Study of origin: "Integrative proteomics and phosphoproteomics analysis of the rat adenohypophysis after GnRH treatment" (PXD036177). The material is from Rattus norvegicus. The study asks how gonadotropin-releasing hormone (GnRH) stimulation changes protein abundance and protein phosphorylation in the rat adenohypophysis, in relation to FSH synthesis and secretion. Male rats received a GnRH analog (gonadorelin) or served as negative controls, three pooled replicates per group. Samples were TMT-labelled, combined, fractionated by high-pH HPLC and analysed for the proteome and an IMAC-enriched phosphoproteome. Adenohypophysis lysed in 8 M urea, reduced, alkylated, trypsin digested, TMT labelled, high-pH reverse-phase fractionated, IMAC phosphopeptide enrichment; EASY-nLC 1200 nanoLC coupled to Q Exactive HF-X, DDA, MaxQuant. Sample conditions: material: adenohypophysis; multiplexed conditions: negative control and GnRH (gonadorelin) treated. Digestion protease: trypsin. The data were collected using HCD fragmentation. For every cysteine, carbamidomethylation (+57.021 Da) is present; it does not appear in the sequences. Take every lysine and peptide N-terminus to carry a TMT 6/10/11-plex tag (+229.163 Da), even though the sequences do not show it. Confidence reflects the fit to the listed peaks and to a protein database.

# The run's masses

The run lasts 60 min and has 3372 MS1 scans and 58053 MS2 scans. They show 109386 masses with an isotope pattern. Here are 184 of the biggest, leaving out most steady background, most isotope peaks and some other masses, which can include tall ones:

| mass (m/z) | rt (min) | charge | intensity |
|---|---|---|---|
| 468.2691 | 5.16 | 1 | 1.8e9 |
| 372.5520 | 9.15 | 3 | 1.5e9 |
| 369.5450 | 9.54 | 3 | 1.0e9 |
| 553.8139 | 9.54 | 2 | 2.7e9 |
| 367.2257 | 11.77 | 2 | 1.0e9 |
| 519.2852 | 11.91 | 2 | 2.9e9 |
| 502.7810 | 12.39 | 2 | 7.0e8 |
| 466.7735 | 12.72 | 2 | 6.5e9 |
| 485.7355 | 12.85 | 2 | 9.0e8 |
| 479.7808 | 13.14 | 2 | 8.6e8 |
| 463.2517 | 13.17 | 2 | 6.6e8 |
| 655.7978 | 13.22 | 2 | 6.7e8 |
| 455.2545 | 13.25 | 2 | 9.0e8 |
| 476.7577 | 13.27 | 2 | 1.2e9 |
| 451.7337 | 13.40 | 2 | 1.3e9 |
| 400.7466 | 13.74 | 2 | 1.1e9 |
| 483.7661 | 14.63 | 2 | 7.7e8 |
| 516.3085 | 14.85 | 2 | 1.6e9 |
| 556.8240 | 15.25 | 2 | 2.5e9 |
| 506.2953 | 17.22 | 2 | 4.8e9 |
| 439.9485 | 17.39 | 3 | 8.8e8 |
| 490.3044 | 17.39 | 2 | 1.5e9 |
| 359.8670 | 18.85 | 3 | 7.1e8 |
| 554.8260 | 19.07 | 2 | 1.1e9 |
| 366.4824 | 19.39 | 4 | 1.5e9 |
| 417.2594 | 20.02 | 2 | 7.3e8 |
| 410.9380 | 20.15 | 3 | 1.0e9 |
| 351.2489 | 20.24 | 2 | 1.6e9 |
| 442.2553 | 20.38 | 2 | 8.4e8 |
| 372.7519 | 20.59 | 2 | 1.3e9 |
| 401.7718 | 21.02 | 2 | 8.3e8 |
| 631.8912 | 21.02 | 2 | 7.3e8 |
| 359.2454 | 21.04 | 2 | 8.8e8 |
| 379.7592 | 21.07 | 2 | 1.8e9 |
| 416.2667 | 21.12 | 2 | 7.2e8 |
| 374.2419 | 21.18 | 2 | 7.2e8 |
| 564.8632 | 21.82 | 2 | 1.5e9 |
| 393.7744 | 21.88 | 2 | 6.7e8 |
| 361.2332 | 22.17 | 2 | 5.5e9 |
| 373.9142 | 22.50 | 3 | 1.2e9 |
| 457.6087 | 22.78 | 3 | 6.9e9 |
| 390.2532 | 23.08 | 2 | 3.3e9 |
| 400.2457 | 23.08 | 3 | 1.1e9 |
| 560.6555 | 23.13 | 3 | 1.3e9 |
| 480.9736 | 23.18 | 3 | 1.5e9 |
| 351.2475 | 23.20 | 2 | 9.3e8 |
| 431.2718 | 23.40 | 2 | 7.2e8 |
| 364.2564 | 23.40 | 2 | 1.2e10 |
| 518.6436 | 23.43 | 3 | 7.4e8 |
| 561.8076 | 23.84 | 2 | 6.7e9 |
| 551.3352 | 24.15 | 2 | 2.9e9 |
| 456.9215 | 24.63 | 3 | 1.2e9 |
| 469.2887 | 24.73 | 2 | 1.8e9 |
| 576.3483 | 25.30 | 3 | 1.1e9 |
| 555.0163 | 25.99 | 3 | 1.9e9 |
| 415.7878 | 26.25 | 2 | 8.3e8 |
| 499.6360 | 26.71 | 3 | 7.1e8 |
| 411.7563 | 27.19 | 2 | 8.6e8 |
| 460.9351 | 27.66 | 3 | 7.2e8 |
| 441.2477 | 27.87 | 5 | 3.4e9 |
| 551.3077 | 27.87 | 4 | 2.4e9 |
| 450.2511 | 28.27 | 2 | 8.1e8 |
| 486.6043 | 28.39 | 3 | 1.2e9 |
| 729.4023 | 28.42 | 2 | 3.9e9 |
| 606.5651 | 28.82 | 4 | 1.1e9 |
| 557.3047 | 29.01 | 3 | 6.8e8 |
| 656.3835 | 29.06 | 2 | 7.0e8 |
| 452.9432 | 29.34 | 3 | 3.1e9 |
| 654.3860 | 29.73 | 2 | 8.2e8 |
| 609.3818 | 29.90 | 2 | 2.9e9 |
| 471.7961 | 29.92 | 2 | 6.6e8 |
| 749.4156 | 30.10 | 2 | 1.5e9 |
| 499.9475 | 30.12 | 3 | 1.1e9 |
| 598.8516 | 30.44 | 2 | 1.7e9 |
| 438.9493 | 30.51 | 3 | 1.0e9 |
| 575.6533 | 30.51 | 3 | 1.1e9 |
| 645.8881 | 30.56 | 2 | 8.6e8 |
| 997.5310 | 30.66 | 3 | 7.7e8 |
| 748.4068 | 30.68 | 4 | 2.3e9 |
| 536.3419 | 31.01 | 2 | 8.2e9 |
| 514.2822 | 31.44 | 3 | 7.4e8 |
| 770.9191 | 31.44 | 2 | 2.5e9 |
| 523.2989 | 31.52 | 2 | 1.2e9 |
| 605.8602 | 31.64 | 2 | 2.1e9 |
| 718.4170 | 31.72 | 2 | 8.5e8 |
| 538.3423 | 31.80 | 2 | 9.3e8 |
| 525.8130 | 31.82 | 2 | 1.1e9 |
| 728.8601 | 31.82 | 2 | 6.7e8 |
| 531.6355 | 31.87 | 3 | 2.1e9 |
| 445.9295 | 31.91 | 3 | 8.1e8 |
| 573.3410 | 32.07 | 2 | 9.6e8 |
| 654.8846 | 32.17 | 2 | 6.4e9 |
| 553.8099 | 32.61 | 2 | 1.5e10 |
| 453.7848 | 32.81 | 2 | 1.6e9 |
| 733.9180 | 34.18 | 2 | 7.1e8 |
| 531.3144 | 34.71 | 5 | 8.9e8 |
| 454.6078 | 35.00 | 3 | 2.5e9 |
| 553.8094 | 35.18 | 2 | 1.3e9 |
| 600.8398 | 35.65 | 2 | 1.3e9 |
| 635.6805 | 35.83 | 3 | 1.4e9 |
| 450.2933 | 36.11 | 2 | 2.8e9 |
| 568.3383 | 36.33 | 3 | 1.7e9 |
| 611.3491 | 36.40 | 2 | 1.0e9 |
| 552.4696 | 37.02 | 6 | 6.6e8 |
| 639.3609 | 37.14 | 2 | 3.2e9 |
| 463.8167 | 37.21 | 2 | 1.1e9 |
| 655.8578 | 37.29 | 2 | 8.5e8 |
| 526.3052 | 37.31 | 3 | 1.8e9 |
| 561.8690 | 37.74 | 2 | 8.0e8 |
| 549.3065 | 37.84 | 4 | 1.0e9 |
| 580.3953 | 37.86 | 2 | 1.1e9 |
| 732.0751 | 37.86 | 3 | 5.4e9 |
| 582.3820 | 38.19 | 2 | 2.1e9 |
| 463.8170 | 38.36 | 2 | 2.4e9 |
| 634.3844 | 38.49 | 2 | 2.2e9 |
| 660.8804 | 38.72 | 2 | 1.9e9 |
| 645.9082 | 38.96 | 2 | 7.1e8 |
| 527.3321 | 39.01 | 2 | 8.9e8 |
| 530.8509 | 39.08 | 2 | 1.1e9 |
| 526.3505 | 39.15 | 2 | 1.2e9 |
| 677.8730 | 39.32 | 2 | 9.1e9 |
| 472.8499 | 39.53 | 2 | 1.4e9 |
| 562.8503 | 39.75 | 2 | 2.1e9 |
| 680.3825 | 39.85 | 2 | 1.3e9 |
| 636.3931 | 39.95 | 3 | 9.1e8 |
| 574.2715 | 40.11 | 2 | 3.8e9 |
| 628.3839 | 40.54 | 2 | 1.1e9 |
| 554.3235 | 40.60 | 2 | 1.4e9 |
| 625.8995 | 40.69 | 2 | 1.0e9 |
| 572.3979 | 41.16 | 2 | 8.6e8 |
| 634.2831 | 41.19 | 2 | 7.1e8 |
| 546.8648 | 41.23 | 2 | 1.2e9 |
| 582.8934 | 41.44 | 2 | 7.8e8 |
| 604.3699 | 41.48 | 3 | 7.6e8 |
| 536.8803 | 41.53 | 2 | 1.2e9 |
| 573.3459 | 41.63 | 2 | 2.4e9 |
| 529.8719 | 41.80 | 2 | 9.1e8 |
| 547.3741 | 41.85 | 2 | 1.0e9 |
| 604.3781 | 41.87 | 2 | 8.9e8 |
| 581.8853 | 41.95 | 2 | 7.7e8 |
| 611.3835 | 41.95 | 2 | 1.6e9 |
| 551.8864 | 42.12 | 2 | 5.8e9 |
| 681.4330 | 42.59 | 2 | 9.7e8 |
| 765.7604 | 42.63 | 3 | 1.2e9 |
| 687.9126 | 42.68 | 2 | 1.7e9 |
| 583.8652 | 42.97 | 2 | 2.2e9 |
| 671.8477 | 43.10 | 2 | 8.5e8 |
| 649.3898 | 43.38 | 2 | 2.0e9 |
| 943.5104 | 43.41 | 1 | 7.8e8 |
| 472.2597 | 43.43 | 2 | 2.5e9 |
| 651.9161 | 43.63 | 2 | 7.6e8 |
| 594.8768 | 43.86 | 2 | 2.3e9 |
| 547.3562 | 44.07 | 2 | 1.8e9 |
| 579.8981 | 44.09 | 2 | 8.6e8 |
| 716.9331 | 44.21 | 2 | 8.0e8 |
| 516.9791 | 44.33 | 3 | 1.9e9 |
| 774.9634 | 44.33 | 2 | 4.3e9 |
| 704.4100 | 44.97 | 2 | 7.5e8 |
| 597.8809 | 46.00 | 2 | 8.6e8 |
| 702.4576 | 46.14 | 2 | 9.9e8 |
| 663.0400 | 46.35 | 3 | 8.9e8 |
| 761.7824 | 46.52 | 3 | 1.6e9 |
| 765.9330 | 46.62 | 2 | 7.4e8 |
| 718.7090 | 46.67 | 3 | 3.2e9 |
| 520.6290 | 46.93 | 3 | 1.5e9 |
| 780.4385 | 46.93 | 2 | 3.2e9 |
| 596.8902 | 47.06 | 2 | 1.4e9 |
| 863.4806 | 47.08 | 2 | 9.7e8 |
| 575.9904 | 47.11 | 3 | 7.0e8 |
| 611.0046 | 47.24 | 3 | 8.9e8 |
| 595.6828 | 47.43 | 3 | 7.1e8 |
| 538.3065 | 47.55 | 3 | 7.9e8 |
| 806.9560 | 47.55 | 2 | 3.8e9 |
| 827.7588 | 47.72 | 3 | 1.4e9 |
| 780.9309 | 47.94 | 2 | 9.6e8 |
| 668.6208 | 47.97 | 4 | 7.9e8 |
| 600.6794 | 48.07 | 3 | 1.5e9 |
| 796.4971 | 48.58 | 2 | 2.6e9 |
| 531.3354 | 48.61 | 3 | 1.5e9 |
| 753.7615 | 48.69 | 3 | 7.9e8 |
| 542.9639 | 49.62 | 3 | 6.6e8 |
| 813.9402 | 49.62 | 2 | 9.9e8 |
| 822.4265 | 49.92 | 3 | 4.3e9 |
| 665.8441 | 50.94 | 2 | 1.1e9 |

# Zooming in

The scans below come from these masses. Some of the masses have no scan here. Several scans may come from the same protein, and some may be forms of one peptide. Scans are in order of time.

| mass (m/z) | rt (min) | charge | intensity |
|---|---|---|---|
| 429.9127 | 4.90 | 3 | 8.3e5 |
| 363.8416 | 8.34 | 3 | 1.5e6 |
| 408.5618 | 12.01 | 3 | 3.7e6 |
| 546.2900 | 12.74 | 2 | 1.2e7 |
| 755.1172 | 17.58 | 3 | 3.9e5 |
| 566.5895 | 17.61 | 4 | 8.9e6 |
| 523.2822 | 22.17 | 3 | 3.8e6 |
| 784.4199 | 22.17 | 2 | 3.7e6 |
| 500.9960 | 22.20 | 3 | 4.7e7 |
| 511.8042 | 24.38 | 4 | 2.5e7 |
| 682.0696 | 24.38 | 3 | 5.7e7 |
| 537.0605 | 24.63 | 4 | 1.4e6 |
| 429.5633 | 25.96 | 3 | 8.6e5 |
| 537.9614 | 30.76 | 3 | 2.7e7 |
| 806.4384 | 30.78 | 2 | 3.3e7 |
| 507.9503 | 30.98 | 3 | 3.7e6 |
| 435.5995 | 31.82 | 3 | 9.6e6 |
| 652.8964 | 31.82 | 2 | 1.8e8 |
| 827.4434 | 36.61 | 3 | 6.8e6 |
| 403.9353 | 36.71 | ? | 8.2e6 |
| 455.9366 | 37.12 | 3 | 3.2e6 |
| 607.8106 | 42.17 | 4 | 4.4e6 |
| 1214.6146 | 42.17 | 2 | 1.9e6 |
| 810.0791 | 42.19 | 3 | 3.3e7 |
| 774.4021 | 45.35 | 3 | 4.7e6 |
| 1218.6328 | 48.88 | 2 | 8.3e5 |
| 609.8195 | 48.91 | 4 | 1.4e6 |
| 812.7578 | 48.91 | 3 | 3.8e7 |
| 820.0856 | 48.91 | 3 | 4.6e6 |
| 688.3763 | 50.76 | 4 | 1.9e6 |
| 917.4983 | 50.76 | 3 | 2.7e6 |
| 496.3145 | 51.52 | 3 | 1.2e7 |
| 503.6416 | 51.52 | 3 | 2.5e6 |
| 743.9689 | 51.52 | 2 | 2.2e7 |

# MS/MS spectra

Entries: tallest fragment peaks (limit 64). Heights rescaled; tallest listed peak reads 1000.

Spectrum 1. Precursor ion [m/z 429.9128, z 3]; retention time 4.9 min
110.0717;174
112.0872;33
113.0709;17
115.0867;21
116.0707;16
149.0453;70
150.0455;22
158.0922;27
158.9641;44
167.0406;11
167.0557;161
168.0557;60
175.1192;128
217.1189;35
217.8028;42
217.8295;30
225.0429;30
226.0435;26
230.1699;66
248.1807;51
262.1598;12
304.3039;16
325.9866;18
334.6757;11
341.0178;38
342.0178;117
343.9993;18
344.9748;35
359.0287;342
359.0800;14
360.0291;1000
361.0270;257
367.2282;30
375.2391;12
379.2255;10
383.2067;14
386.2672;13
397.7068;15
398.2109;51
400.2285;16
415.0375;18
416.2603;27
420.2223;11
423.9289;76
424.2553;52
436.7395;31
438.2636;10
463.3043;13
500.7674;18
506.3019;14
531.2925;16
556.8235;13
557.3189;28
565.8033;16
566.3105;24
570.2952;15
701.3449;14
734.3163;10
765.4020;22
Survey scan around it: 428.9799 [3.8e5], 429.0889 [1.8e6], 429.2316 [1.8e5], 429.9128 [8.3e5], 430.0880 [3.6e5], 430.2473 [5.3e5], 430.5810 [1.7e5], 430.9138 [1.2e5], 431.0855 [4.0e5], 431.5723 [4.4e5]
Suggested sequence: HRPHDQLR
Chance of being right: 99%
Close rivals: none
From: Atrial natriuretic peptide receptor 2 (Npr2, P16067)
Peak assignments: 175.1192 y1 +R | 416.2603 y3 +QL | 531.2925 y4 +D | 334.6757 y5++ +H | 765.4020 y6 +P | 383.2067 y6++ | 367.2282 b1 +H | 379.2255 b4++ +RPH | 436.7395 b5++ +D | 500.7674 b6++ +Q | 557.3189 b7++ +L | 158.0922 y1-NH3 | 506.3019 b2-NH3 | 110.0717 immonium H | 112.0872 immonium R-NH3 | 230.1699 whole tag

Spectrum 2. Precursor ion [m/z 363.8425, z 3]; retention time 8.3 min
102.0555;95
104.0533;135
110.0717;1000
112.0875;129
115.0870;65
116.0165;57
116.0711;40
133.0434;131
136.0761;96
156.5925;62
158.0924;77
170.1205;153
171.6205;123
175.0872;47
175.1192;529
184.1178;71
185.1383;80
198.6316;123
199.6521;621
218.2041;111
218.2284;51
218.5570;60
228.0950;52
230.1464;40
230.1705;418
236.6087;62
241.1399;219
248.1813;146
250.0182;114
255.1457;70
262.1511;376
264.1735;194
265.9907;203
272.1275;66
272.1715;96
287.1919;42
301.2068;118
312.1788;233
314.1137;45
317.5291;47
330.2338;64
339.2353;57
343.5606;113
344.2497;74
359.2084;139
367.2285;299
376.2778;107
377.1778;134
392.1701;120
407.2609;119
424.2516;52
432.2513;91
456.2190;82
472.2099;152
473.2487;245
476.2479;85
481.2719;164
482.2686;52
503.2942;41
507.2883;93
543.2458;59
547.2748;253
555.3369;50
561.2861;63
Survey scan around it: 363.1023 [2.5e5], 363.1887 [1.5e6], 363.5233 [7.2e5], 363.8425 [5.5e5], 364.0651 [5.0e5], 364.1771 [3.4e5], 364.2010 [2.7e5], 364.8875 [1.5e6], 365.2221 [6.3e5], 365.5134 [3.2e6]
Suggested sequence: AMDACHR
Chance of being right: 99%
Close rivals: none
From: WD repeat-containing protein 81 (Wdr81, D4A929)
Peak assignments: 175.1192 y1 +R | 312.1788 y2 +H | 156.5925 y2++ | 472.2099 y3 +C | 236.6087 y3++ | 543.2458 y4 +A | 272.1275 y4++ | 301.2068 b1 +A | 432.2513 b2 +M | 547.2748 b3 +D | 158.0924 y1-NH3 | 228.0950 y3-NH3++ | 104.0533 immonium M | 110.0717 immonium H | 112.0875 immonium R-NH3 | 133.0434 immonium C(cam) | 230.1705 whole tag

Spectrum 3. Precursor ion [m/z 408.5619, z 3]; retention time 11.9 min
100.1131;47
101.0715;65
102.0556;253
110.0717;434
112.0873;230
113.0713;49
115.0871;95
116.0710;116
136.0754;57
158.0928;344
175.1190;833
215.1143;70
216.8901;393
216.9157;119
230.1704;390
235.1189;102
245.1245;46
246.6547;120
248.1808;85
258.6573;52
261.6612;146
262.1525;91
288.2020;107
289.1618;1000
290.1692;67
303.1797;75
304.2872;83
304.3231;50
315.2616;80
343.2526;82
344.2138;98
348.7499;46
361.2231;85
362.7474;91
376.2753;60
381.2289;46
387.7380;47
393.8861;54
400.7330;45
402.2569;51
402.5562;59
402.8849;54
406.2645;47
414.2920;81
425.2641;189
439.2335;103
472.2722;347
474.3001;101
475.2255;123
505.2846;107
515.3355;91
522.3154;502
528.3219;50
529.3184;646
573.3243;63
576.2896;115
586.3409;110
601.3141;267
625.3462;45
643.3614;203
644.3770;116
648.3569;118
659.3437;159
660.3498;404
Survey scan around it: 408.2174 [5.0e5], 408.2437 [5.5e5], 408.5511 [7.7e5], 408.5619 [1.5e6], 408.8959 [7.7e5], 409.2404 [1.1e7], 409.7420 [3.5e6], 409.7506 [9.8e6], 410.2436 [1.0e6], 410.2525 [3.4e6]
Suggested sequence: NQETPHLR
Chance of being right: 99%
Close rivals: none
From: Polypeptide N-acetylgalactosaminyltransferase (Galnt14, A6H9Z9)
Peak assignments: 175.1190 y1 +R | 288.2020 y2 +L | 425.2641 y3 +H | 522.3154 y4 +P | 261.6612 y4++ | 344.2138 b1 +N | 472.2722 b2 +Q | 601.3141 b3 +E | 158.0928 y1-NH3 | 505.2846 y4-NH3 | 303.1797 y5-H2O++ | 573.3243 a3 | 402.5562 precursor-H2O+++ | 402.8849 precursor-NH3+++ | 101.0715 immonium Q | 102.0556 immonium E | 110.0717 immonium H | 112.0873 immonium R-NH3 | 230.1704 whole tag

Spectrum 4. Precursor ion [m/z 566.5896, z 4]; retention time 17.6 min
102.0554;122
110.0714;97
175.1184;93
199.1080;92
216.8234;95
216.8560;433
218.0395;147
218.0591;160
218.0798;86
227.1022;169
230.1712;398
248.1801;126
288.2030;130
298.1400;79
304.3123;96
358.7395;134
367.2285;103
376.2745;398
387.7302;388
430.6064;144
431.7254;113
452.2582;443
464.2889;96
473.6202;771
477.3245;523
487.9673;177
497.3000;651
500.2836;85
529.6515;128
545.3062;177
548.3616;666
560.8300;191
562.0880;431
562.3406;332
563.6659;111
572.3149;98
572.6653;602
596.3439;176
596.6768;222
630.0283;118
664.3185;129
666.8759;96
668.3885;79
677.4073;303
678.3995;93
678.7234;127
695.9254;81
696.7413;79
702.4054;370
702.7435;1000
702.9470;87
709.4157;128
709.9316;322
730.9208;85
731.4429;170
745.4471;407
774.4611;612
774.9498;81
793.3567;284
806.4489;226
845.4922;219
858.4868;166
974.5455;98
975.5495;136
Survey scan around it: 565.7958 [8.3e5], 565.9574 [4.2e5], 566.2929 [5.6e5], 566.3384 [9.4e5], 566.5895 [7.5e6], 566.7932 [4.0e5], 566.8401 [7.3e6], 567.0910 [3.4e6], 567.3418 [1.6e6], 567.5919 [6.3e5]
Suggested sequence: KESKEEAPEATK
Chance of being right: 99%
Close rivals: none
From: Microtubule-associated protein 1B (Map1b, P15205)
Peak assignments: 376.2745 y1 +K | 477.3245 y2 +T | 548.3616 y3 +A | 677.4073 y4 +E | 774.4611 y5 +P | 387.7302 y5++ | 845.4922 y6 +A | 974.5455 y7 +E | 730.9208 y9++ +KE | 358.7395 b2++ +KE | 430.6064 b5+++ +SKE | 709.9316 b6++ +E | 473.6202 b6+++ | 745.4471 b7++ +A | 497.3000 b7+++ | 529.6515 b8+++ +P | 858.4868 b9++ +E | 572.6653 b9+++ | 596.3439 b10+++ +A | 630.0283 b11+++ +T | 562.0880 precursor-H2O++++ | 199.1080 PE-CO internal | 227.1022 PE internal | 298.1400 EAP internal | 102.0554 immonium E | 230.1712 whole tag | 562.3406 precursor-H2O++++ iso1 | 596.6768 b10+++ iso1

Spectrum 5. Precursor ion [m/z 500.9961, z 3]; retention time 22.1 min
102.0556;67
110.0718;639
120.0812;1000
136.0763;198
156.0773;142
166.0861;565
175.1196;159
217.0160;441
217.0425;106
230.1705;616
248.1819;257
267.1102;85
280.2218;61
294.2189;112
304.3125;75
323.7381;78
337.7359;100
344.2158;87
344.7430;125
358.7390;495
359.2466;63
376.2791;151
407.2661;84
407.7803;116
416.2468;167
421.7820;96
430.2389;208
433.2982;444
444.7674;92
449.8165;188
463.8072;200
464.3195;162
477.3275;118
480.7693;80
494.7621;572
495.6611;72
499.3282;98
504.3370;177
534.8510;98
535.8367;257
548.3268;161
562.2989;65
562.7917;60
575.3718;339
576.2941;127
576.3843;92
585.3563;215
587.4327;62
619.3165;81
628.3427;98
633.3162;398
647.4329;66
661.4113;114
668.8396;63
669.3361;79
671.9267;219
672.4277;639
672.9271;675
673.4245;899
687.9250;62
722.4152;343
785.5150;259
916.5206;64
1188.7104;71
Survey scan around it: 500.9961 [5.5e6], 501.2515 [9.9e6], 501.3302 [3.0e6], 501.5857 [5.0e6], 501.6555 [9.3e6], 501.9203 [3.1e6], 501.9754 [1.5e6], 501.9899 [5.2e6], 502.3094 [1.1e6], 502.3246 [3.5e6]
Suggested sequence: KEPIAAGK
Chance of being right: 99%
Close rivals: none
From: Microtubule-associated protein 1B (Map1b, P15205)
Peak assignments: 376.2791 y1 +K | 433.2982 y2 +G | 504.3370 y3 +A | 575.3718 y4 +A | 785.5150 y6 +PI | 587.4327 b1 +K | 294.2189 b1++ | 358.7390 b2++ +E | 407.2661 b3++ +P | 463.8072 b4++ +I | 499.3282 b5++ +A | 534.8510 b6++ +A | 359.2466 y1-NH3 | 102.0556 immonium E | 230.1705 whole tag

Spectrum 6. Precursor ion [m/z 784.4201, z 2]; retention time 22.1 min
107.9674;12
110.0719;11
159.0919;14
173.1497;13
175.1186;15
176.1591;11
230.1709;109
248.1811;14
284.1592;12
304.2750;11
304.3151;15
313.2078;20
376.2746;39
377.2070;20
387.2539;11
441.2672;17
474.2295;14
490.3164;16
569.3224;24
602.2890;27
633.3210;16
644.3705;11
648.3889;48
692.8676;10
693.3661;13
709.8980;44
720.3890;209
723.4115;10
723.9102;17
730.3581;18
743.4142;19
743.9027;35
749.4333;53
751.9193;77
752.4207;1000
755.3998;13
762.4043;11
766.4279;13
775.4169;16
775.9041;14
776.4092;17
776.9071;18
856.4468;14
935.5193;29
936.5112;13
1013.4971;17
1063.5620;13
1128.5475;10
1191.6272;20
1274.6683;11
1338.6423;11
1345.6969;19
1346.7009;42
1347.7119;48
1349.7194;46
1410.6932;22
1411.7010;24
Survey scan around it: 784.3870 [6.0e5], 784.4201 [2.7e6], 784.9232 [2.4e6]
Suggested sequence: M(ox)QQWTGTNK
Chance of being right: 90%
Close rivals: none
From: Microtubule-associated protein 1B (Map1b, P15205)
Peak assignments: 376.2746 y1 +K | 490.3164 y2 +N | 648.3889 y4 +GT | 749.4333 y5 +T | 935.5193 y6 +W | 1063.5620 y7 +Q | 1191.6272 y8 +Q | 377.2070 b1 +M(ox) | 633.3210 b3 +QQ | 441.2672 b2-CH4SO | 569.3224 b3-CH4SO | 755.3998 b4-CH4SO | 856.4468 b5-CH4SO | 752.4207 precursor-CH4SO++ | 775.4169 precursor-H2O++ | 775.9041 precursor-NH3++ | 159.0919 immonium W | 230.1709 whole tag | 776.4092 precursor-NH3++ iso1 | 776.9071 precursor-NH3++ iso2

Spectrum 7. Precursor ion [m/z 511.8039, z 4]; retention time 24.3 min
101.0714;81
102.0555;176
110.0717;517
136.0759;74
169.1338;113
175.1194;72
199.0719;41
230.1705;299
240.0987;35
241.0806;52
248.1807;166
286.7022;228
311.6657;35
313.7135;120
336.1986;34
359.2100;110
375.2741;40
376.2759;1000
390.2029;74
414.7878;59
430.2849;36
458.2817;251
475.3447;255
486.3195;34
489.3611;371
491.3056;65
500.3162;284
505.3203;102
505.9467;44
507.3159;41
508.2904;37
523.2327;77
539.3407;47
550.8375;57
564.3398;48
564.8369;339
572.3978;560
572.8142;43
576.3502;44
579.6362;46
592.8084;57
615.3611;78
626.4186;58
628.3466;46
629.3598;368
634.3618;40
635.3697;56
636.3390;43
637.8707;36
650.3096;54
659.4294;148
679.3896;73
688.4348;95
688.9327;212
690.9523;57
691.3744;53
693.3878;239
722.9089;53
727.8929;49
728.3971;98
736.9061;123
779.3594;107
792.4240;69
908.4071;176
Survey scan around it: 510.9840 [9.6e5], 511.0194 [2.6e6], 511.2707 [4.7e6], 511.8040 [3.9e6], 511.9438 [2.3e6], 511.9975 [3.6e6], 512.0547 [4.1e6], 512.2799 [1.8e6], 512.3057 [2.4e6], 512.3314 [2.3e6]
Suggested sequence: EVPSKEEQSPVK
Chance of being right: 99%
Close rivals: none
From: Microtubule-associated protein 1B (Map1b, P15205)
Peak assignments: 376.2759 y1 +K | 475.3447 y2 +V | 572.3978 y3 +P | 286.7022 y3++ | 659.4294 y4 +S | 359.2100 b1 +E | 458.2817 b2 +V | 500.3162 b5++ +PSK | 564.8369 b6++ +E | 629.3598 b7++ +E | 693.3878 b8++ +Q | 736.9061 b9++ +S | 491.3056 b5-H2O++ | 727.8929 b9-H2O++ | 728.3971 b9-NH3++ | 430.2849 a2 | 101.0714 immonium Q | 102.0555 immonium E | 230.1705 whole tag

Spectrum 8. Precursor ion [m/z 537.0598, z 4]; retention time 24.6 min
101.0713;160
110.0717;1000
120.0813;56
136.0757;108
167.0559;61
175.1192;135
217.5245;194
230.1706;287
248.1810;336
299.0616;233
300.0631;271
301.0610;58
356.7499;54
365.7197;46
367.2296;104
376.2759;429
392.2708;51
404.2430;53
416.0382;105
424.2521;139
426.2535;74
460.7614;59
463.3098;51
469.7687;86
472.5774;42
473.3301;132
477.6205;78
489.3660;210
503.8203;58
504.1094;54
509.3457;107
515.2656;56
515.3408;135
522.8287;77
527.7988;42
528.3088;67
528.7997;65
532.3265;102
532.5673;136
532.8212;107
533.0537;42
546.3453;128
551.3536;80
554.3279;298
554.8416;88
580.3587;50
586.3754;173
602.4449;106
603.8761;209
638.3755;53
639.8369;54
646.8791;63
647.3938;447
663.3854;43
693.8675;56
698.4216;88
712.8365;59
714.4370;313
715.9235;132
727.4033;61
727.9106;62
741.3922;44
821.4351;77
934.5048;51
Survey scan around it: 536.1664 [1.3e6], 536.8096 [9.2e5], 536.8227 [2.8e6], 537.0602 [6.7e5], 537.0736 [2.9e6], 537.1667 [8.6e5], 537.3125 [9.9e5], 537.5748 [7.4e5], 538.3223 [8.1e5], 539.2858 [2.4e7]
Suggested sequence: HIAFHQEQGHQLLK picked at isotope +1
Chance of being right: 70%
Close rivals: none
From: Thiopurine S-methyltransferase (Tpmt, Q9Z0T0), if the peptide is right
Peak assignments: 376.2759 y1 +K | 489.3660 y2 +L | 602.4449 y3 +L | 367.2296 b1 +H | 551.3536 b3 +IA | 698.4216 b4 +F | 101.0713 immonium Q | 110.0717 immonium H | 120.0813 immonium F | 230.1706 whole tag

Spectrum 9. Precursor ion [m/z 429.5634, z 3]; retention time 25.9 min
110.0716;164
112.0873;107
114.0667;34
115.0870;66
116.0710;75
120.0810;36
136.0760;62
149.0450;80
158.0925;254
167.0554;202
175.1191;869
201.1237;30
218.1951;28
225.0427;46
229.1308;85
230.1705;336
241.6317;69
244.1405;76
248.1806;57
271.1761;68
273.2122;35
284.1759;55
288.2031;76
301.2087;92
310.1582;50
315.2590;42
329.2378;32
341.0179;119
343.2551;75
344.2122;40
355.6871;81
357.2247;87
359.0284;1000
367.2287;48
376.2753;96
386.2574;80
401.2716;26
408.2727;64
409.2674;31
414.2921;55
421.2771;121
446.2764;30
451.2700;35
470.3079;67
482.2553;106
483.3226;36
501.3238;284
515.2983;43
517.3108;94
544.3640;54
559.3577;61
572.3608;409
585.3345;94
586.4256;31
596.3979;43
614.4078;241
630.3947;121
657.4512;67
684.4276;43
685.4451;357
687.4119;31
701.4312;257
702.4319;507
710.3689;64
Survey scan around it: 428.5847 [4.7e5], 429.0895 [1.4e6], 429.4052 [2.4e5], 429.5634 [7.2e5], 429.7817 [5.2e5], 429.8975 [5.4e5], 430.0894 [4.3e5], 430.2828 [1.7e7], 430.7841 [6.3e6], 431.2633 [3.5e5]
Suggested sequence: unknown

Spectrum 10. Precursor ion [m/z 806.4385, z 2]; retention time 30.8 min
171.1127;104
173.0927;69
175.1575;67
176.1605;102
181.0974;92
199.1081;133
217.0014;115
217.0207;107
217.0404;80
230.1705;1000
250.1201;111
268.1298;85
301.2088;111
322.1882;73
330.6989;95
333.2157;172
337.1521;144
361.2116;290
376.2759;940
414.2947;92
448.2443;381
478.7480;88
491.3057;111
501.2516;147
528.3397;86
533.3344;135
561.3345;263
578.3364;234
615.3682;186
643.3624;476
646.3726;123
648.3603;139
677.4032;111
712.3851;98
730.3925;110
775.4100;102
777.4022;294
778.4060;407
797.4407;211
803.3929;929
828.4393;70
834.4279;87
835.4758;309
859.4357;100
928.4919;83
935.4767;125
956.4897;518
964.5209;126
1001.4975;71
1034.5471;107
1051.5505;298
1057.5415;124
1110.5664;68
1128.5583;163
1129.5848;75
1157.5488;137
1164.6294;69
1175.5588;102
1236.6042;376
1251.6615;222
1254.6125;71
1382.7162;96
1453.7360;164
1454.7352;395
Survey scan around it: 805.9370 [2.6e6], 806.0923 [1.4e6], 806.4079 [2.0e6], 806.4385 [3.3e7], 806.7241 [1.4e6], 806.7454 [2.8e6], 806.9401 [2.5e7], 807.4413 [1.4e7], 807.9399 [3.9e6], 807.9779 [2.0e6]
Suggested sequence: MSISEGTVSDK
Chance of being right: 99%
Close rivals: none
From: Microtubule-associated protein 1B (Map1b, P15205)
Peak assignments: 376.2759 y1 +K | 491.3057 y2 +D | 578.3364 y3 +S | 677.4032 y4 +V | 835.4758 y6 +GT | 964.5209 y7 +E | 1051.5505 y8 +S | 1164.6294 y9 +I | 1251.6615 y10 +S | 361.2116 b1 +M | 448.2443 b2 +S | 561.3345 b3 +I | 648.3603 b4 +S | 777.4022 b5 +E | 834.4279 b6 +G | 935.4767 b7 +T | 1034.5471 b8 +V | 1236.6042 b10 +SD | 333.2157 a1 | 533.3344 a3 | 797.4407 precursor-H2O++ | 230.1705 whole tag

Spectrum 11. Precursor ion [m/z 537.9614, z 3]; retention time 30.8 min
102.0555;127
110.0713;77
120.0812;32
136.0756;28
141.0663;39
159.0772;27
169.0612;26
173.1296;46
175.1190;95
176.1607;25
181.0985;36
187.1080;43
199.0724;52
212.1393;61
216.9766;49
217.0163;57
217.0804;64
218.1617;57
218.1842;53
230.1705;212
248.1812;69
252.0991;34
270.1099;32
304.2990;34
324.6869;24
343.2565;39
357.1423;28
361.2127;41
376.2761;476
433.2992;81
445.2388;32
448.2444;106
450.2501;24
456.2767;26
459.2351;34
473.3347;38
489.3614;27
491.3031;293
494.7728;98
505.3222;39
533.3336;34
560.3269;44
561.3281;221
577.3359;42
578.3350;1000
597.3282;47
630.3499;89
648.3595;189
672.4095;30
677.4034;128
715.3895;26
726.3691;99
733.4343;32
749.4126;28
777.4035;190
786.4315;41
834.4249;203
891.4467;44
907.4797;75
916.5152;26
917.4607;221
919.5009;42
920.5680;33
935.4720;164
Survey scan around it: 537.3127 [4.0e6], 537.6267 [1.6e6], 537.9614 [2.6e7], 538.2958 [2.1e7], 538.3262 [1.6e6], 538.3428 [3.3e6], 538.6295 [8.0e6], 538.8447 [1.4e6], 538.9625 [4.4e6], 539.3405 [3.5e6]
Same neutral mass as scan 10, in a different charge state and at about the same time. Recurring here: scan 10's b4, b5, b6, b7, y1, y2, y3 and y4.
Suggested sequence: MSISEGTVSDK
Chance of being right: 99%
Close rivals: none
From: Microtubule-associated protein 1B (Map1b, P15205)
Peak assignments: 376.2761 y1 +K | 491.3031 y2 +D | 578.3350 y3 +S | 677.4034 y4 +V | 361.2127 b1 +M | 448.2444 b2 +S | 561.3281 b3 +I | 648.3595 b4 +S | 777.4035 b5 +E | 834.4249 b6 +G | 935.4720 b7 +T | 560.3269 y3-H2O | 630.3499 b4-H2O | 917.4607 b7-H2O | 533.3336 a3 | 749.4126 a5 | 907.4797 a7 | 141.0663 GT-H2O internal | 159.0772 GT internal | 187.1080 VS internal | 199.0724 SE-H2O internal | 217.0804 SE internal | 102.0555 immonium E | 230.1705 whole tag

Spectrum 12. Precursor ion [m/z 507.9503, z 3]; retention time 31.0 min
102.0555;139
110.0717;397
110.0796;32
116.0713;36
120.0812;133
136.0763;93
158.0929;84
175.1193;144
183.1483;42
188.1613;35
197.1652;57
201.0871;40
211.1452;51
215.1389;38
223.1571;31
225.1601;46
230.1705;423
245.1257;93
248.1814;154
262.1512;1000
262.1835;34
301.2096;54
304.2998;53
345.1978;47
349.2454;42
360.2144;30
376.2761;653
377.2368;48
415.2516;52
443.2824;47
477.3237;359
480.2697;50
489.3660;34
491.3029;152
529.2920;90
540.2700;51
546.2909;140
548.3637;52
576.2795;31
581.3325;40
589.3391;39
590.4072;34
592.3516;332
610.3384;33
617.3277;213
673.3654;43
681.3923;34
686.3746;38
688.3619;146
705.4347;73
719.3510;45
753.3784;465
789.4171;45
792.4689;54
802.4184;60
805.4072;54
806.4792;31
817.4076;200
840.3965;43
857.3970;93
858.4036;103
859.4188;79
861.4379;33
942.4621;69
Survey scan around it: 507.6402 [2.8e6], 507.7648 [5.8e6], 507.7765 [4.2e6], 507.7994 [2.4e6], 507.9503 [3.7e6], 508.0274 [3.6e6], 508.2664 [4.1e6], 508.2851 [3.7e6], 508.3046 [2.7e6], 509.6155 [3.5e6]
Suggested sequence: AMNAAEITDK
Chance of being right: 99%
Close rivals: none
From: ADP-ribosylation factor 1 (Arf1, P84079) (or a close relative)
Peak assignments: 376.2761 y1 +K | 491.3029 y2 +D | 592.3516 y3 +T | 705.4347 y4 +I | 301.2096 b1 +A | 546.2909 b3 +MN | 617.3277 b4 +A | 688.3619 b5 +A | 817.4076 b6 +E | 480.2697 y7-NH3++ | 789.4171 a6 | 102.0555 immonium E | 230.1705 whole tag

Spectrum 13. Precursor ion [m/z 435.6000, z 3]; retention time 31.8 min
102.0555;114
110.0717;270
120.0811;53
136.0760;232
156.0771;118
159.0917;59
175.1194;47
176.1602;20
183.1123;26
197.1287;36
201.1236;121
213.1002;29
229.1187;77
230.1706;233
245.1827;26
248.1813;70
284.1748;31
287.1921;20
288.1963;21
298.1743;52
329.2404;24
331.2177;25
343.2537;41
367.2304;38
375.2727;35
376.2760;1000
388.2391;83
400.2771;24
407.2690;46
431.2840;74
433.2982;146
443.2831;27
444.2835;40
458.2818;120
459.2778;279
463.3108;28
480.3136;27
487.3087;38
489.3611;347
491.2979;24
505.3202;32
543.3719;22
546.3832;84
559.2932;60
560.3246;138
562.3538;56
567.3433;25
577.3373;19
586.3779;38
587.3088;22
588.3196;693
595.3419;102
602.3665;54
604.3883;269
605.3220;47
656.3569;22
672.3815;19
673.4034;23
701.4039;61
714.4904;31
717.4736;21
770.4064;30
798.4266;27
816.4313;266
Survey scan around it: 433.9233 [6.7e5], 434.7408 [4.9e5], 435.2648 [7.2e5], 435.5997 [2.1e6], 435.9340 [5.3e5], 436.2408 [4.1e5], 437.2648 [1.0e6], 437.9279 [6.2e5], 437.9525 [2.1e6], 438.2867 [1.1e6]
Suggested sequence: TGAELDIK
Chance of being right: 99%
Close rivals: none
From: Microtubule-associated protein 1B (Map1b, P15205)
Peak assignments: 376.2760 y1 +K | 489.3611 y2 +I | 245.1827 y2++ | 604.3883 y3 +D | 717.4736 y4 +L | 331.2177 b1 +T | 388.2391 b2 +G | 459.2778 b3 +A | 588.3196 b4 +E | 701.4039 b5 +L | 816.4313 b6 +D | 586.3779 y3-H2O | 798.4266 b6-H2O | 431.2840 a3 | 560.3246 a4 | 201.1236 LD-CO internal | 229.1187 LD internal | 102.0555 immonium E | 230.1706 whole tag

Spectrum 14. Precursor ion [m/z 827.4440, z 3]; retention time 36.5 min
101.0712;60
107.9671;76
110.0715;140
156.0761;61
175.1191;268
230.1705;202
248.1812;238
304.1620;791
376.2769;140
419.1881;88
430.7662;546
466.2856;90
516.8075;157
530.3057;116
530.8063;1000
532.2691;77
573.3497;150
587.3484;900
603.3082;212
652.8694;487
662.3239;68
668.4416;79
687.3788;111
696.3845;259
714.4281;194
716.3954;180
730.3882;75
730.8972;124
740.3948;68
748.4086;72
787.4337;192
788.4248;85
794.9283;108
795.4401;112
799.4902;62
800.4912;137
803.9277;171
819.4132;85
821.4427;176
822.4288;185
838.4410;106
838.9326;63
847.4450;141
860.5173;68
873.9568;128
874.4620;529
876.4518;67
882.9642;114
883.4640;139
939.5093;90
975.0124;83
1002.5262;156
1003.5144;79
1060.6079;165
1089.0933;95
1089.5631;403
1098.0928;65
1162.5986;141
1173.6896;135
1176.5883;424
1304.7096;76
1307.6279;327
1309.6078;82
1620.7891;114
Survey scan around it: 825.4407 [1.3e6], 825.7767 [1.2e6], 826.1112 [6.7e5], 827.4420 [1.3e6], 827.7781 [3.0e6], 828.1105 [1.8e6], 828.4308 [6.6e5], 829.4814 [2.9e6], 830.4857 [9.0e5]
Suggested sequence: KASDAEIMSSQSALALDER
Chance of being right: 99%
Close rivals: none
From: Microtubule-associated protein 1B (Map1b, P15205)
Peak assignments: 175.1191 y1 +R | 304.1620 y2 +E | 419.1881 y3 +D | 532.2691 y4 +L | 603.3082 y5 +A | 716.3954 y6 +L | 787.4337 y7 +A | 874.4620 y8 +S | 1002.5262 y9 +Q | 1089.5631 y10 +S | 1176.5883 y11 +S | 1307.6279 y12 +M | 1620.7891 y15 +AEI | 860.5173 b4 | 430.7662 b4++ | 466.2856 b5++ +A | 1060.6079 b6 +E | 530.8063 b6++ | 1173.6896 b7 +I | 587.3484 b7++ | 652.8694 b8++ +M | 696.3845 b9++ +S | 803.9277 b11++ +SQ | 847.4450 b12++ +S | 882.9642 b13++ +A | 939.5093 b14++ +L | 1089.0933 b17++ +ALD | 687.3788 b9-H2O++ | 730.8972 b10-H2O++ | 794.9283 b11-H2O++ | 838.4410 b12-H2O++ | 838.9326 b12-NH3++ | 873.9568 b13-H2O++ | 821.4427 precursor-H2O+++ | 101.0712 immonium Q | 230.1705 whole tag | 883.4640 b13++ iso1

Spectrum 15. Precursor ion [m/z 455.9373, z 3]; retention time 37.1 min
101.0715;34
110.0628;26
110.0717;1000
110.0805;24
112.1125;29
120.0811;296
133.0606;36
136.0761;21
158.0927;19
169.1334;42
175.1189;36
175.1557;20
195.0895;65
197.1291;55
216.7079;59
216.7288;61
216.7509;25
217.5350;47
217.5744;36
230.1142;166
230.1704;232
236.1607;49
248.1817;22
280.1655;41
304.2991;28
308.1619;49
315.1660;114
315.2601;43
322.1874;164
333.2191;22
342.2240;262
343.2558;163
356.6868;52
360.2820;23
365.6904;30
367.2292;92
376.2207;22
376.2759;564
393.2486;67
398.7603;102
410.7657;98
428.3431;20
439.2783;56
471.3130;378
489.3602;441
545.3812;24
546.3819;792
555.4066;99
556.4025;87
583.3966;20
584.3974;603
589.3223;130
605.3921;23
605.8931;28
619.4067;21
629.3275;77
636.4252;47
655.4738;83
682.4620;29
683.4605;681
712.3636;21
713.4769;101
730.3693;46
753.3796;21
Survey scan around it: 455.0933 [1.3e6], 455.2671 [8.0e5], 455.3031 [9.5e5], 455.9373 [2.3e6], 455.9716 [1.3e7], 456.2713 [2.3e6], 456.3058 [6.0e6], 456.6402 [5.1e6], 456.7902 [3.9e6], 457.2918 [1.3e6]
Suggested sequence: HFDTFLK
Chance of being right: 99%
Close rivals: none
From: Thiopurine S-methyltransferase (Tpmt, Q9Z0T0)
Peak assignments: 376.2759 y1 +K | 489.3602 y2 +L | 636.4252 y3 +F | 367.2292 b1 +H | 629.3275 b3 +FD | 315.1660 b3++ | 730.3693 b4 +T | 365.6904 b4++ | 619.4067 y3-NH3 | 712.3636 b4-H2O | 356.6868 b4-H2O++ | 110.0717 immonium H | 120.0811 immonium F | 230.1704 whole tag

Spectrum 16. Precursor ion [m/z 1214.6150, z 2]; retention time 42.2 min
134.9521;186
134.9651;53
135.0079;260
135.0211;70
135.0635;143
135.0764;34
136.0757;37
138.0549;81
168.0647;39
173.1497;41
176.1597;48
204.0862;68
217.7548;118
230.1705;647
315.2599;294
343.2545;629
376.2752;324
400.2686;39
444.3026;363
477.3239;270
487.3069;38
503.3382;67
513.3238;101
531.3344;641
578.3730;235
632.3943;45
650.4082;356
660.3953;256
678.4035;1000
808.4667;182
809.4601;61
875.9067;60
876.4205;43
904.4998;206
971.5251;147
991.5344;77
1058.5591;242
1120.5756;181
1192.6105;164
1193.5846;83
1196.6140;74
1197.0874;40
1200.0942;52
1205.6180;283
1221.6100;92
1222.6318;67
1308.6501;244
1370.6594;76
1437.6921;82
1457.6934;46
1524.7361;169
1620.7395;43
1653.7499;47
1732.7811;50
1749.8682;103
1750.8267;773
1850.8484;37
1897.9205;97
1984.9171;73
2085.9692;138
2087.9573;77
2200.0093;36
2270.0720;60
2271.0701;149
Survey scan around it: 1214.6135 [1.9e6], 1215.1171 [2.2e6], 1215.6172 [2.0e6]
Suggested sequence: ITSFPESESYSYETTTK
Chance of being right: 99%
Close rivals: none
From: Microtubule-associated protein 1B (Map1b, P15205)
Peak assignments: 376.2752 y1 +K | 477.3239 y2 +T | 578.3730 y3 +T | 808.4667 y5 +ET | 971.5251 y6 +Y | 1058.5591 y7 +S | 1221.6100 y8 +Y | 1308.6501 y9 +S | 1437.6921 y10 +E | 1524.7361 y11 +S | 1653.7499 y12 +E | 1750.8267 y13 +P | 875.9067 y13++ | 1984.9171 y15 +SF | 2085.9692 y16 +T | 343.2545 b1 +I | 444.3026 b2 +T | 531.3344 b3 +S | 678.4035 b4 +F | 904.4998 b6 +PE | 991.5344 b7 +S | 1120.5756 b8 +E | 1370.6594 b10 +SY | 1457.6934 b11 +S | 1620.7395 b12 +Y | 1850.8484 b14 +ET | 513.3238 b3-H2O | 660.3953 b4-H2O | 315.2599 a1 | 503.3382 a3 | 650.4082 a4 | 1205.6180 precursor-H2O++ | 136.0757 immonium Y | 230.1705 whole tag

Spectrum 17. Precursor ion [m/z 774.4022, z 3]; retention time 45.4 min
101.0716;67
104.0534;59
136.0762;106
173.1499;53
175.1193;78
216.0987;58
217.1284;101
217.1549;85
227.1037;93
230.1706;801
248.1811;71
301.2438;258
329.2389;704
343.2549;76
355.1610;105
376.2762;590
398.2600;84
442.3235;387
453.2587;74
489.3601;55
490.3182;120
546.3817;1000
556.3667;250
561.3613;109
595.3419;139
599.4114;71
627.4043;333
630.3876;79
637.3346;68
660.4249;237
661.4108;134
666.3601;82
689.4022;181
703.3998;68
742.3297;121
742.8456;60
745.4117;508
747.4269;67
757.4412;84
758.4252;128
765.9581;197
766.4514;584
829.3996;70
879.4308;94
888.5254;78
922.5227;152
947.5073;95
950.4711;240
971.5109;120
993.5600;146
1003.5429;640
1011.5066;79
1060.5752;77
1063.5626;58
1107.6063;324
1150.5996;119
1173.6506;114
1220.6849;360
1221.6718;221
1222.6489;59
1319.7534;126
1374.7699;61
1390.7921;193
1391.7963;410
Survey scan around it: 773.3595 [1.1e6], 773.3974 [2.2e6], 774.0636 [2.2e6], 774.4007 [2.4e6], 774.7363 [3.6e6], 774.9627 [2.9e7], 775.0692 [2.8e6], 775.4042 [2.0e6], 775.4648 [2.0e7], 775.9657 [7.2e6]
Suggested sequence: LVGMDPEQASIANQGEYIR picked at isotope +1
Chance of being right: 99%
Close rivals: none
From: Palmitoyltransferase (Zdhhc20, E9PT74)
Peak assignments: 175.1193 y1 +R | 637.3346 y5 | 879.4308 y7 +NQ | 950.4711 y8 +A | 1063.5626 y9 +I | 1150.5996 y10 +S | 343.2549 b1 +L | 442.3235 b2 +V | 630.3876 b4 +GM | 745.4117 b5 +D | 971.5109 b7 +PE | 101.0716 immonium Q | 104.0534 immonium M | 136.0762 immonium Y | 230.1706 whole tag

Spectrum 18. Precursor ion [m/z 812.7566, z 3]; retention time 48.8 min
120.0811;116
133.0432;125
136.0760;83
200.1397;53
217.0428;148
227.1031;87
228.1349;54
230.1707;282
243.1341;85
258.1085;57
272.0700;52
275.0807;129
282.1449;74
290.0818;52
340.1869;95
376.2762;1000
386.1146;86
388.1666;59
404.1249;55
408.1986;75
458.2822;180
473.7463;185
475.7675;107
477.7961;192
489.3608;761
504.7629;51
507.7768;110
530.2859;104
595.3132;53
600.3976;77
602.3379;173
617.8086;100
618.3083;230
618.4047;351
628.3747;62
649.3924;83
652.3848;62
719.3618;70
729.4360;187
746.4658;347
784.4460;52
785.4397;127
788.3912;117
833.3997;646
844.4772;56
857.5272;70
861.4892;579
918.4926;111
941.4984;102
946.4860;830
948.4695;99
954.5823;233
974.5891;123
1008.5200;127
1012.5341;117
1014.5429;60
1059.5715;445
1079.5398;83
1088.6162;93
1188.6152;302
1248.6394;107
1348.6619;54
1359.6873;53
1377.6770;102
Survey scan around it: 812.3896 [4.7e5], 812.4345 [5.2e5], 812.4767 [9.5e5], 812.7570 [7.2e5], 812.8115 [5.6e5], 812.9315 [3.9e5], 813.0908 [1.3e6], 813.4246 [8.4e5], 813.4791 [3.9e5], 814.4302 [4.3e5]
Suggested sequence: SWDTNLIECNLDQELK
Chance of being right: 99%
Close rivals: none
From: Microtubule-associated protein 1B (Map1b, P15205)
Peak assignments: 376.2762 y1 +K | 489.3608 y2 +L | 618.4047 y3 +E | 746.4658 y4 +Q | 861.4892 y5 +D | 1088.6162 y7 +NL | 1248.6394 y8 +C | 1377.6770 y9 +E | 618.3083 b3 +SWD | 719.3618 b4 +T | 833.3997 b5 +N | 946.4860 b6 +L | 1059.5715 b7 +I | 1188.6152 b8 +E | 600.3976 y3-H2O | 729.4360 y4-NH3 | 1359.6873 y9-H2O | 918.4926 a6 | 200.1397 NL-CO internal | 228.1349 NL internal | 243.1341 IE internal | 258.1085 QE internal | 272.0700 EC-H2O internal | 275.0807 CN internal | 290.0818 EC internal | 386.1146 ECN-H2O internal | 388.1666 CNL internal | 404.1249 ECN internal | 133.0432 immonium C(cam) | 230.1707 whole tag

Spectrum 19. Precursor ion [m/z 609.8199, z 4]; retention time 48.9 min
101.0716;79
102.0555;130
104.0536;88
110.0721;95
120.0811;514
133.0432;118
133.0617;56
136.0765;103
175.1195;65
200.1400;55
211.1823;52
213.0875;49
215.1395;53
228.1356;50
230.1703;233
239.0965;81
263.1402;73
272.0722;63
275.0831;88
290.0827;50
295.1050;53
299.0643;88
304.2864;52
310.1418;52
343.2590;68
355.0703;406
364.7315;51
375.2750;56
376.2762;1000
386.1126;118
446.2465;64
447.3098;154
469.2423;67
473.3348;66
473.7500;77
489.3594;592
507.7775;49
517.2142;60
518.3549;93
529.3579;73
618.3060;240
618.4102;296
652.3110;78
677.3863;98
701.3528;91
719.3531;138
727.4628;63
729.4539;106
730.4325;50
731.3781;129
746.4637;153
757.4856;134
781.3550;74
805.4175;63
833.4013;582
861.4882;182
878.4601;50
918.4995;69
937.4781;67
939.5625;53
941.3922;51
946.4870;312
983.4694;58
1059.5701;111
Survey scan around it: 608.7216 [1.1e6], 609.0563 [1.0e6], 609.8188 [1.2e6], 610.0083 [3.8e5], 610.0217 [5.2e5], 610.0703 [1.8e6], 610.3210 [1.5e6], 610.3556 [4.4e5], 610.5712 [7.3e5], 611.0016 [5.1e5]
Same neutral mass as scan 18, in a different charge state and at about the same time. The peaks in common include that scan's b5, b6, b7, y1, y2, y3, y4 and y5.
Suggested sequence: SWDTNLIECNLDQELK
Chance of being right: 99%
Close rivals: none
From: Microtubule-associated protein 1B (Map1b, P15205)
Peak assignments: 376.2762 y1 +K | 489.3594 y2 +L | 618.4102 y3 +E | 746.4637 y4 +Q | 861.4882 y5 +D | 618.3060 b3 +SWD | 719.3531 b4 +T | 833.4013 b5 +N | 946.4870 b6 +L | 1059.5701 b7 +I | 364.7315 y4-H2O++ | 701.3528 b4-H2O | 200.1400 NL-CO internal | 228.1356 NL internal | 272.0722 EC-H2O internal | 275.0831 CN internal | 290.0827 EC internal | 101.0716 immonium Q | 102.0555 immonium E | 133.0432 immonium C(cam) | 230.1703 whole tag

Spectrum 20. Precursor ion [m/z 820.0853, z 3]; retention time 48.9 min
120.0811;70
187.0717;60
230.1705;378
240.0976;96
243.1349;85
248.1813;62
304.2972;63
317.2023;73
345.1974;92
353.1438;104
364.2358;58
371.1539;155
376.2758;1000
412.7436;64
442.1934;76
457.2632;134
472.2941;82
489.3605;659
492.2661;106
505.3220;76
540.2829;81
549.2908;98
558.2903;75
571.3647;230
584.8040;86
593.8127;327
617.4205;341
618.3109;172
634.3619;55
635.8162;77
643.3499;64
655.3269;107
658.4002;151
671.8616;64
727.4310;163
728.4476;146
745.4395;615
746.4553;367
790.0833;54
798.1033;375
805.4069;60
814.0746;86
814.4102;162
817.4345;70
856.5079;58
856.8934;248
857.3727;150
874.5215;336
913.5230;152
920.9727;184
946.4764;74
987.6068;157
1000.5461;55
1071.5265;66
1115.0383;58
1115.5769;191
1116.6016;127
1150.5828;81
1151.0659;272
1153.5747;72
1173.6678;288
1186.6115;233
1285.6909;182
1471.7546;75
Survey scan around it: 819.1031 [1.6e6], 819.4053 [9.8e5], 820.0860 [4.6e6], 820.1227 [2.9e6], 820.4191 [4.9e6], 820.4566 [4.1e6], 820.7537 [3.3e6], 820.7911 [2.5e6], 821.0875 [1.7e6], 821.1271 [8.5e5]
Suggested sequence: SWDTNLIECNLDQELK plus a sodium ion in place of a proton (+21.982 Da), site not determined
Chance of being right: 40%
Close rivals: none
From: Microtubule-associated protein 1B (Map1b, P15205), if the peptide is right
Peak assignments: 376.2758 y1 +K | 489.3605 y2 +L | 746.4553 y4 +QE | 920.9727 y13++ | 1071.5265 y15++ +WD | 317.2023 b1 +S | 618.3109 b3 +WD | 946.4764 b6 +TNL | 728.4476 y4-H2O | 814.0746 precursor-H2O+++ | 814.4102 precursor-NH3+++ | 230.1705 whole tag

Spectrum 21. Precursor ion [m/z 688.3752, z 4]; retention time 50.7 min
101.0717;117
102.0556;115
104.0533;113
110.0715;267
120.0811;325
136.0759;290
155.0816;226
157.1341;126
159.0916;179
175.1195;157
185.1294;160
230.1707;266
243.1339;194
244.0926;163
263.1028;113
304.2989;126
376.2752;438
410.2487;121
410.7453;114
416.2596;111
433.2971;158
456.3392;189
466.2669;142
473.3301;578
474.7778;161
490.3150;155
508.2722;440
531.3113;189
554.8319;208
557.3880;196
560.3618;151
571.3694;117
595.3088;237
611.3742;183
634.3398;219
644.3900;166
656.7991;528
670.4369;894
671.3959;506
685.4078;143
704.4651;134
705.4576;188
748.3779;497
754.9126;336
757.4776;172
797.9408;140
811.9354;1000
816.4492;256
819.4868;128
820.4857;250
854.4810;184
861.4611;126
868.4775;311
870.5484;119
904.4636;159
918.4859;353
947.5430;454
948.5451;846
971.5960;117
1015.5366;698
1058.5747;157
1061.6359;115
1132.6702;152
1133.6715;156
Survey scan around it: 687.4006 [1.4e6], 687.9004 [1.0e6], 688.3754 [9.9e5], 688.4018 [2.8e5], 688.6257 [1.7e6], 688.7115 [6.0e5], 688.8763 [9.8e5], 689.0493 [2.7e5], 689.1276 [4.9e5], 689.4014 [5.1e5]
Suggested sequence: VDSILLTHIGDDNLPGINSMLQR
Chance of being right: 99%
Close rivals: none
From: Microtubule-associated protein 1B (Map1b, P15205)
Peak assignments: 175.1195 y1 +R | 416.2596 y3 +LQ | 634.3398 y5 +SM | 748.3779 y6 +N | 861.4611 y7 +I | 918.4859 y8 +G | 1015.5366 y9 +P | 508.2722 y9++ | 644.3900 b4 | 870.5484 b6 +LL | 971.5960 b7 +T | 554.8319 b8++ +H | 611.3742 b9++ +I | 754.9126 b12++ +GDD | 811.9354 b13++ +N | 868.4775 b14++ +L | 101.0717 immonium Q | 104.0533 immonium M | 110.0715 immonium H | 230.1707 whole tag

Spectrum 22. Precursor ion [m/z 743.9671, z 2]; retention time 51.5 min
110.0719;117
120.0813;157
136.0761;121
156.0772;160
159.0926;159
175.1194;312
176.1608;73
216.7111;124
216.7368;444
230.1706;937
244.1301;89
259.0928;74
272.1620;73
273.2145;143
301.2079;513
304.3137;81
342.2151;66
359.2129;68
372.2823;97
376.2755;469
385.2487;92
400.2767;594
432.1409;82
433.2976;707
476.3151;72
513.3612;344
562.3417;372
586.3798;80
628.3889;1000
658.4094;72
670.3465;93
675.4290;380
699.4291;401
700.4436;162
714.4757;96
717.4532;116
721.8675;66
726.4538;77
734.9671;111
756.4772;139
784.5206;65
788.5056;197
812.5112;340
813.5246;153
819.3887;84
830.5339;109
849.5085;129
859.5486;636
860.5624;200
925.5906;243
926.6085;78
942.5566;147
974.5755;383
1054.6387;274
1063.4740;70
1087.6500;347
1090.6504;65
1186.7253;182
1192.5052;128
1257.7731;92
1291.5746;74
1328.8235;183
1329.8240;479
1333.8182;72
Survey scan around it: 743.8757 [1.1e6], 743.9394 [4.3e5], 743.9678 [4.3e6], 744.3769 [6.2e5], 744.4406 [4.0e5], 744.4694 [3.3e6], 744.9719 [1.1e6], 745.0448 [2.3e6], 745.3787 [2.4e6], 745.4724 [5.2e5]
Suggested sequence: AVLDALLEGK
Chance of being right: 99%
Close rivals: none
From: Microtubule-associated protein 1B (Map1b, P15205) (or a close relative)
Peak assignments: 376.2755 y1 +K | 433.2976 y2 +G | 562.3417 y3 +E | 675.4290 y4 +L | 788.5056 y5 +L | 859.5486 y6 +A | 974.5755 y7 +D | 1087.6500 y8 +L | 1186.7253 y9 +V | 301.2079 b1 +A | 400.2767 b2 +V | 513.3612 b3 +L | 628.3889 b4 +D | 699.4291 b5 +A | 812.5112 b6 +L | 925.5906 b7 +L | 1054.6387 b8 +E | 273.2145 a1 | 372.2823 a2 | 784.5206 a6 | 734.9671 precursor-H2O++ | 230.1706 whole tag

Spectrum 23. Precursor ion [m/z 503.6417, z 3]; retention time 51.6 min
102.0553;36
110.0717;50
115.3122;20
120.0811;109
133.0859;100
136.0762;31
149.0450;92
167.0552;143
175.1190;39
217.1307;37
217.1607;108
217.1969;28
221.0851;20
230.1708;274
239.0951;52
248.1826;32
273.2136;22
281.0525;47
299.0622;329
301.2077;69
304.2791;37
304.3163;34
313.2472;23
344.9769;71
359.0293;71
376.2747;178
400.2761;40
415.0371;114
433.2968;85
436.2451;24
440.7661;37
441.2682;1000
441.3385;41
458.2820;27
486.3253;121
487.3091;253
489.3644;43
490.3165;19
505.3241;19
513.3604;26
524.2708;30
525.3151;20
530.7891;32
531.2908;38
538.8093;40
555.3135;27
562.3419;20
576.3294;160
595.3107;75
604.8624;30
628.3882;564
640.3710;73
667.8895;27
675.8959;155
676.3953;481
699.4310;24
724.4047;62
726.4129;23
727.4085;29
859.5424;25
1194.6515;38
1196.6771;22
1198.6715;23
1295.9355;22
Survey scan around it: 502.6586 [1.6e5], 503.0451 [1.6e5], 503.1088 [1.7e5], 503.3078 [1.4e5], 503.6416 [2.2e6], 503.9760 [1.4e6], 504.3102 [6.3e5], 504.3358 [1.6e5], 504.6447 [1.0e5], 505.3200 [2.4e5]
Against scan 22, the neutral mass is about 21.98 Da heavier. The peaks in common include that scan's b1, b2, b3, b4, b5, y1 and y2.
Suggested sequence: AVLDALLEGK with a sodium ion in place of a proton (+21.982 Da); the site is not settled
Chance of being right: 90%
Close rivals: none
From: Microtubule-associated protein 1B (Map1b, P15205) (or a close relative)
Peak assignments: 376.2747 y1 +K | 433.2968 y2 +G | 441.2682 y6++ | 604.8624 y9++ +VLD | 301.2077 b1 +A | 400.2761 b2 +V | 513.3604 b3 +L | 628.3882 b4 +D | 699.4310 b5 +A | 273.2136 a1 | 230.1708 whole tag

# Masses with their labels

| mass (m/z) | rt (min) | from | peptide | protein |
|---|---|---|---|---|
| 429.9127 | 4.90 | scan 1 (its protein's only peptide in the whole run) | HRPHDQLR | Npr2 (rests on one peptide) |
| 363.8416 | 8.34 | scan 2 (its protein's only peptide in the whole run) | AMDACHR | Wdr81 (rests on one peptide) |
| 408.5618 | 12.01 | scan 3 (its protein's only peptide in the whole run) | NQETPHLR | Galnt14 (rests on one peptide) |
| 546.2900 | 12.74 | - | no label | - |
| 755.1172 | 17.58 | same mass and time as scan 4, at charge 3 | KESKEEAPEATK | Map1b |
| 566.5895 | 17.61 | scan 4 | KESKEEAPEATK | Map1b |
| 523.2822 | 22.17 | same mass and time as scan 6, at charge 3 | M(ox)QQWTGTNK | Map1b |
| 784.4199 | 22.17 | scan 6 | M(ox)QQWTGTNK | Map1b |
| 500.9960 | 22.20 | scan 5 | KEPIAAGK | Map1b |
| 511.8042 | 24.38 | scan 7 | EVPSKEEQSPVK | Map1b |
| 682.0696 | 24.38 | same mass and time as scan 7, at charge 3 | EVPSKEEQSPVK | Map1b |
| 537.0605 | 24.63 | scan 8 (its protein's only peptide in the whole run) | HIAFHQEQGHQLLK picked at isotope +1 (uncertain) | Tpmt, if the peptide is right (rests on one peptide) |
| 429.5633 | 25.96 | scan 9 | no label | - |
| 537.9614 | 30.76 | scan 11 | MSISEGTVSDK | Map1b |
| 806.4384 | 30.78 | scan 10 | MSISEGTVSDK | Map1b |
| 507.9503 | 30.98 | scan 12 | AMNAAEITDK | Arf1 (or a close relative) |
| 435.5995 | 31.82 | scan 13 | TGAELDIK | Map1b |
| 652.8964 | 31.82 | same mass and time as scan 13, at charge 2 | TGAELDIK | Map1b |
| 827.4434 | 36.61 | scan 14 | KASDAEIMSSQSALALDER | Map1b |
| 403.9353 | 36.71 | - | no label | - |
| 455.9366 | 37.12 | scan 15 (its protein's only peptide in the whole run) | HFDTFLK | Tpmt (rests on one peptide) |
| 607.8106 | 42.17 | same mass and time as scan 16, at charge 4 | ITSFPESESYSYETTTK | Map1b |
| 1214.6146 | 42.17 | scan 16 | ITSFPESESYSYETTTK | Map1b |
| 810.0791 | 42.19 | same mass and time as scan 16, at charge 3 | ITSFPESESYSYETTTK | Map1b |
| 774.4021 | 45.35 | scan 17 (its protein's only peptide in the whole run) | LVGMDPEQASIANQGEYIR picked at isotope +1 | Zdhhc20 (rests on one peptide) |
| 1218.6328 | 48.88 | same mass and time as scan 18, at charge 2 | SWDTNLIECNLDQELK | Map1b |
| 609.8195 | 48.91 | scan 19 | SWDTNLIECNLDQELK | Map1b |
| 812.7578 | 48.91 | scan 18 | SWDTNLIECNLDQELK | Map1b |
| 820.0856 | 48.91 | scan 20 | SWDTNLIECNLDQELK plus a sodium ion in place of a proton (+21.982 Da), site not determined (only a guess) | Map1b, if the peptide is right |
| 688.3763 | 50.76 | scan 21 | VDSILLTHIGDDNLPGINSMLQR | Map1b |
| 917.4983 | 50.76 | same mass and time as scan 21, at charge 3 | VDSILLTHIGDDNLPGINSMLQR | Map1b |
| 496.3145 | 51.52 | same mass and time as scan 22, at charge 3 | AVLDALLEGK | Map1b (or a close relative) |
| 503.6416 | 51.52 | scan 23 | AVLDALLEGK with a sodium ion in place of a proton (+21.982 Da); the site is not settled | Map1b (or a close relative) |
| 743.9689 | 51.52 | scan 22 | AVLDALLEGK | Map1b (or a close relative) |

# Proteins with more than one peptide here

- Scans 4, 5, 6, 7, 10, 11, 13, 14, 16, 18, 19, 21, 22 and 23: 11 peptides of Microtubule-associated protein 1B (Map1b, P15205). These scans cover residues 65-80, 304-326, 438-446, 559-570, 606-617, 765-772, 1229-1236, 1469-1487, 1512-1522, 2007-2023 and 2393-2402 of its 2461 residues. 1 of the peptides could also come from a close relative. Scan 20 may belong here too.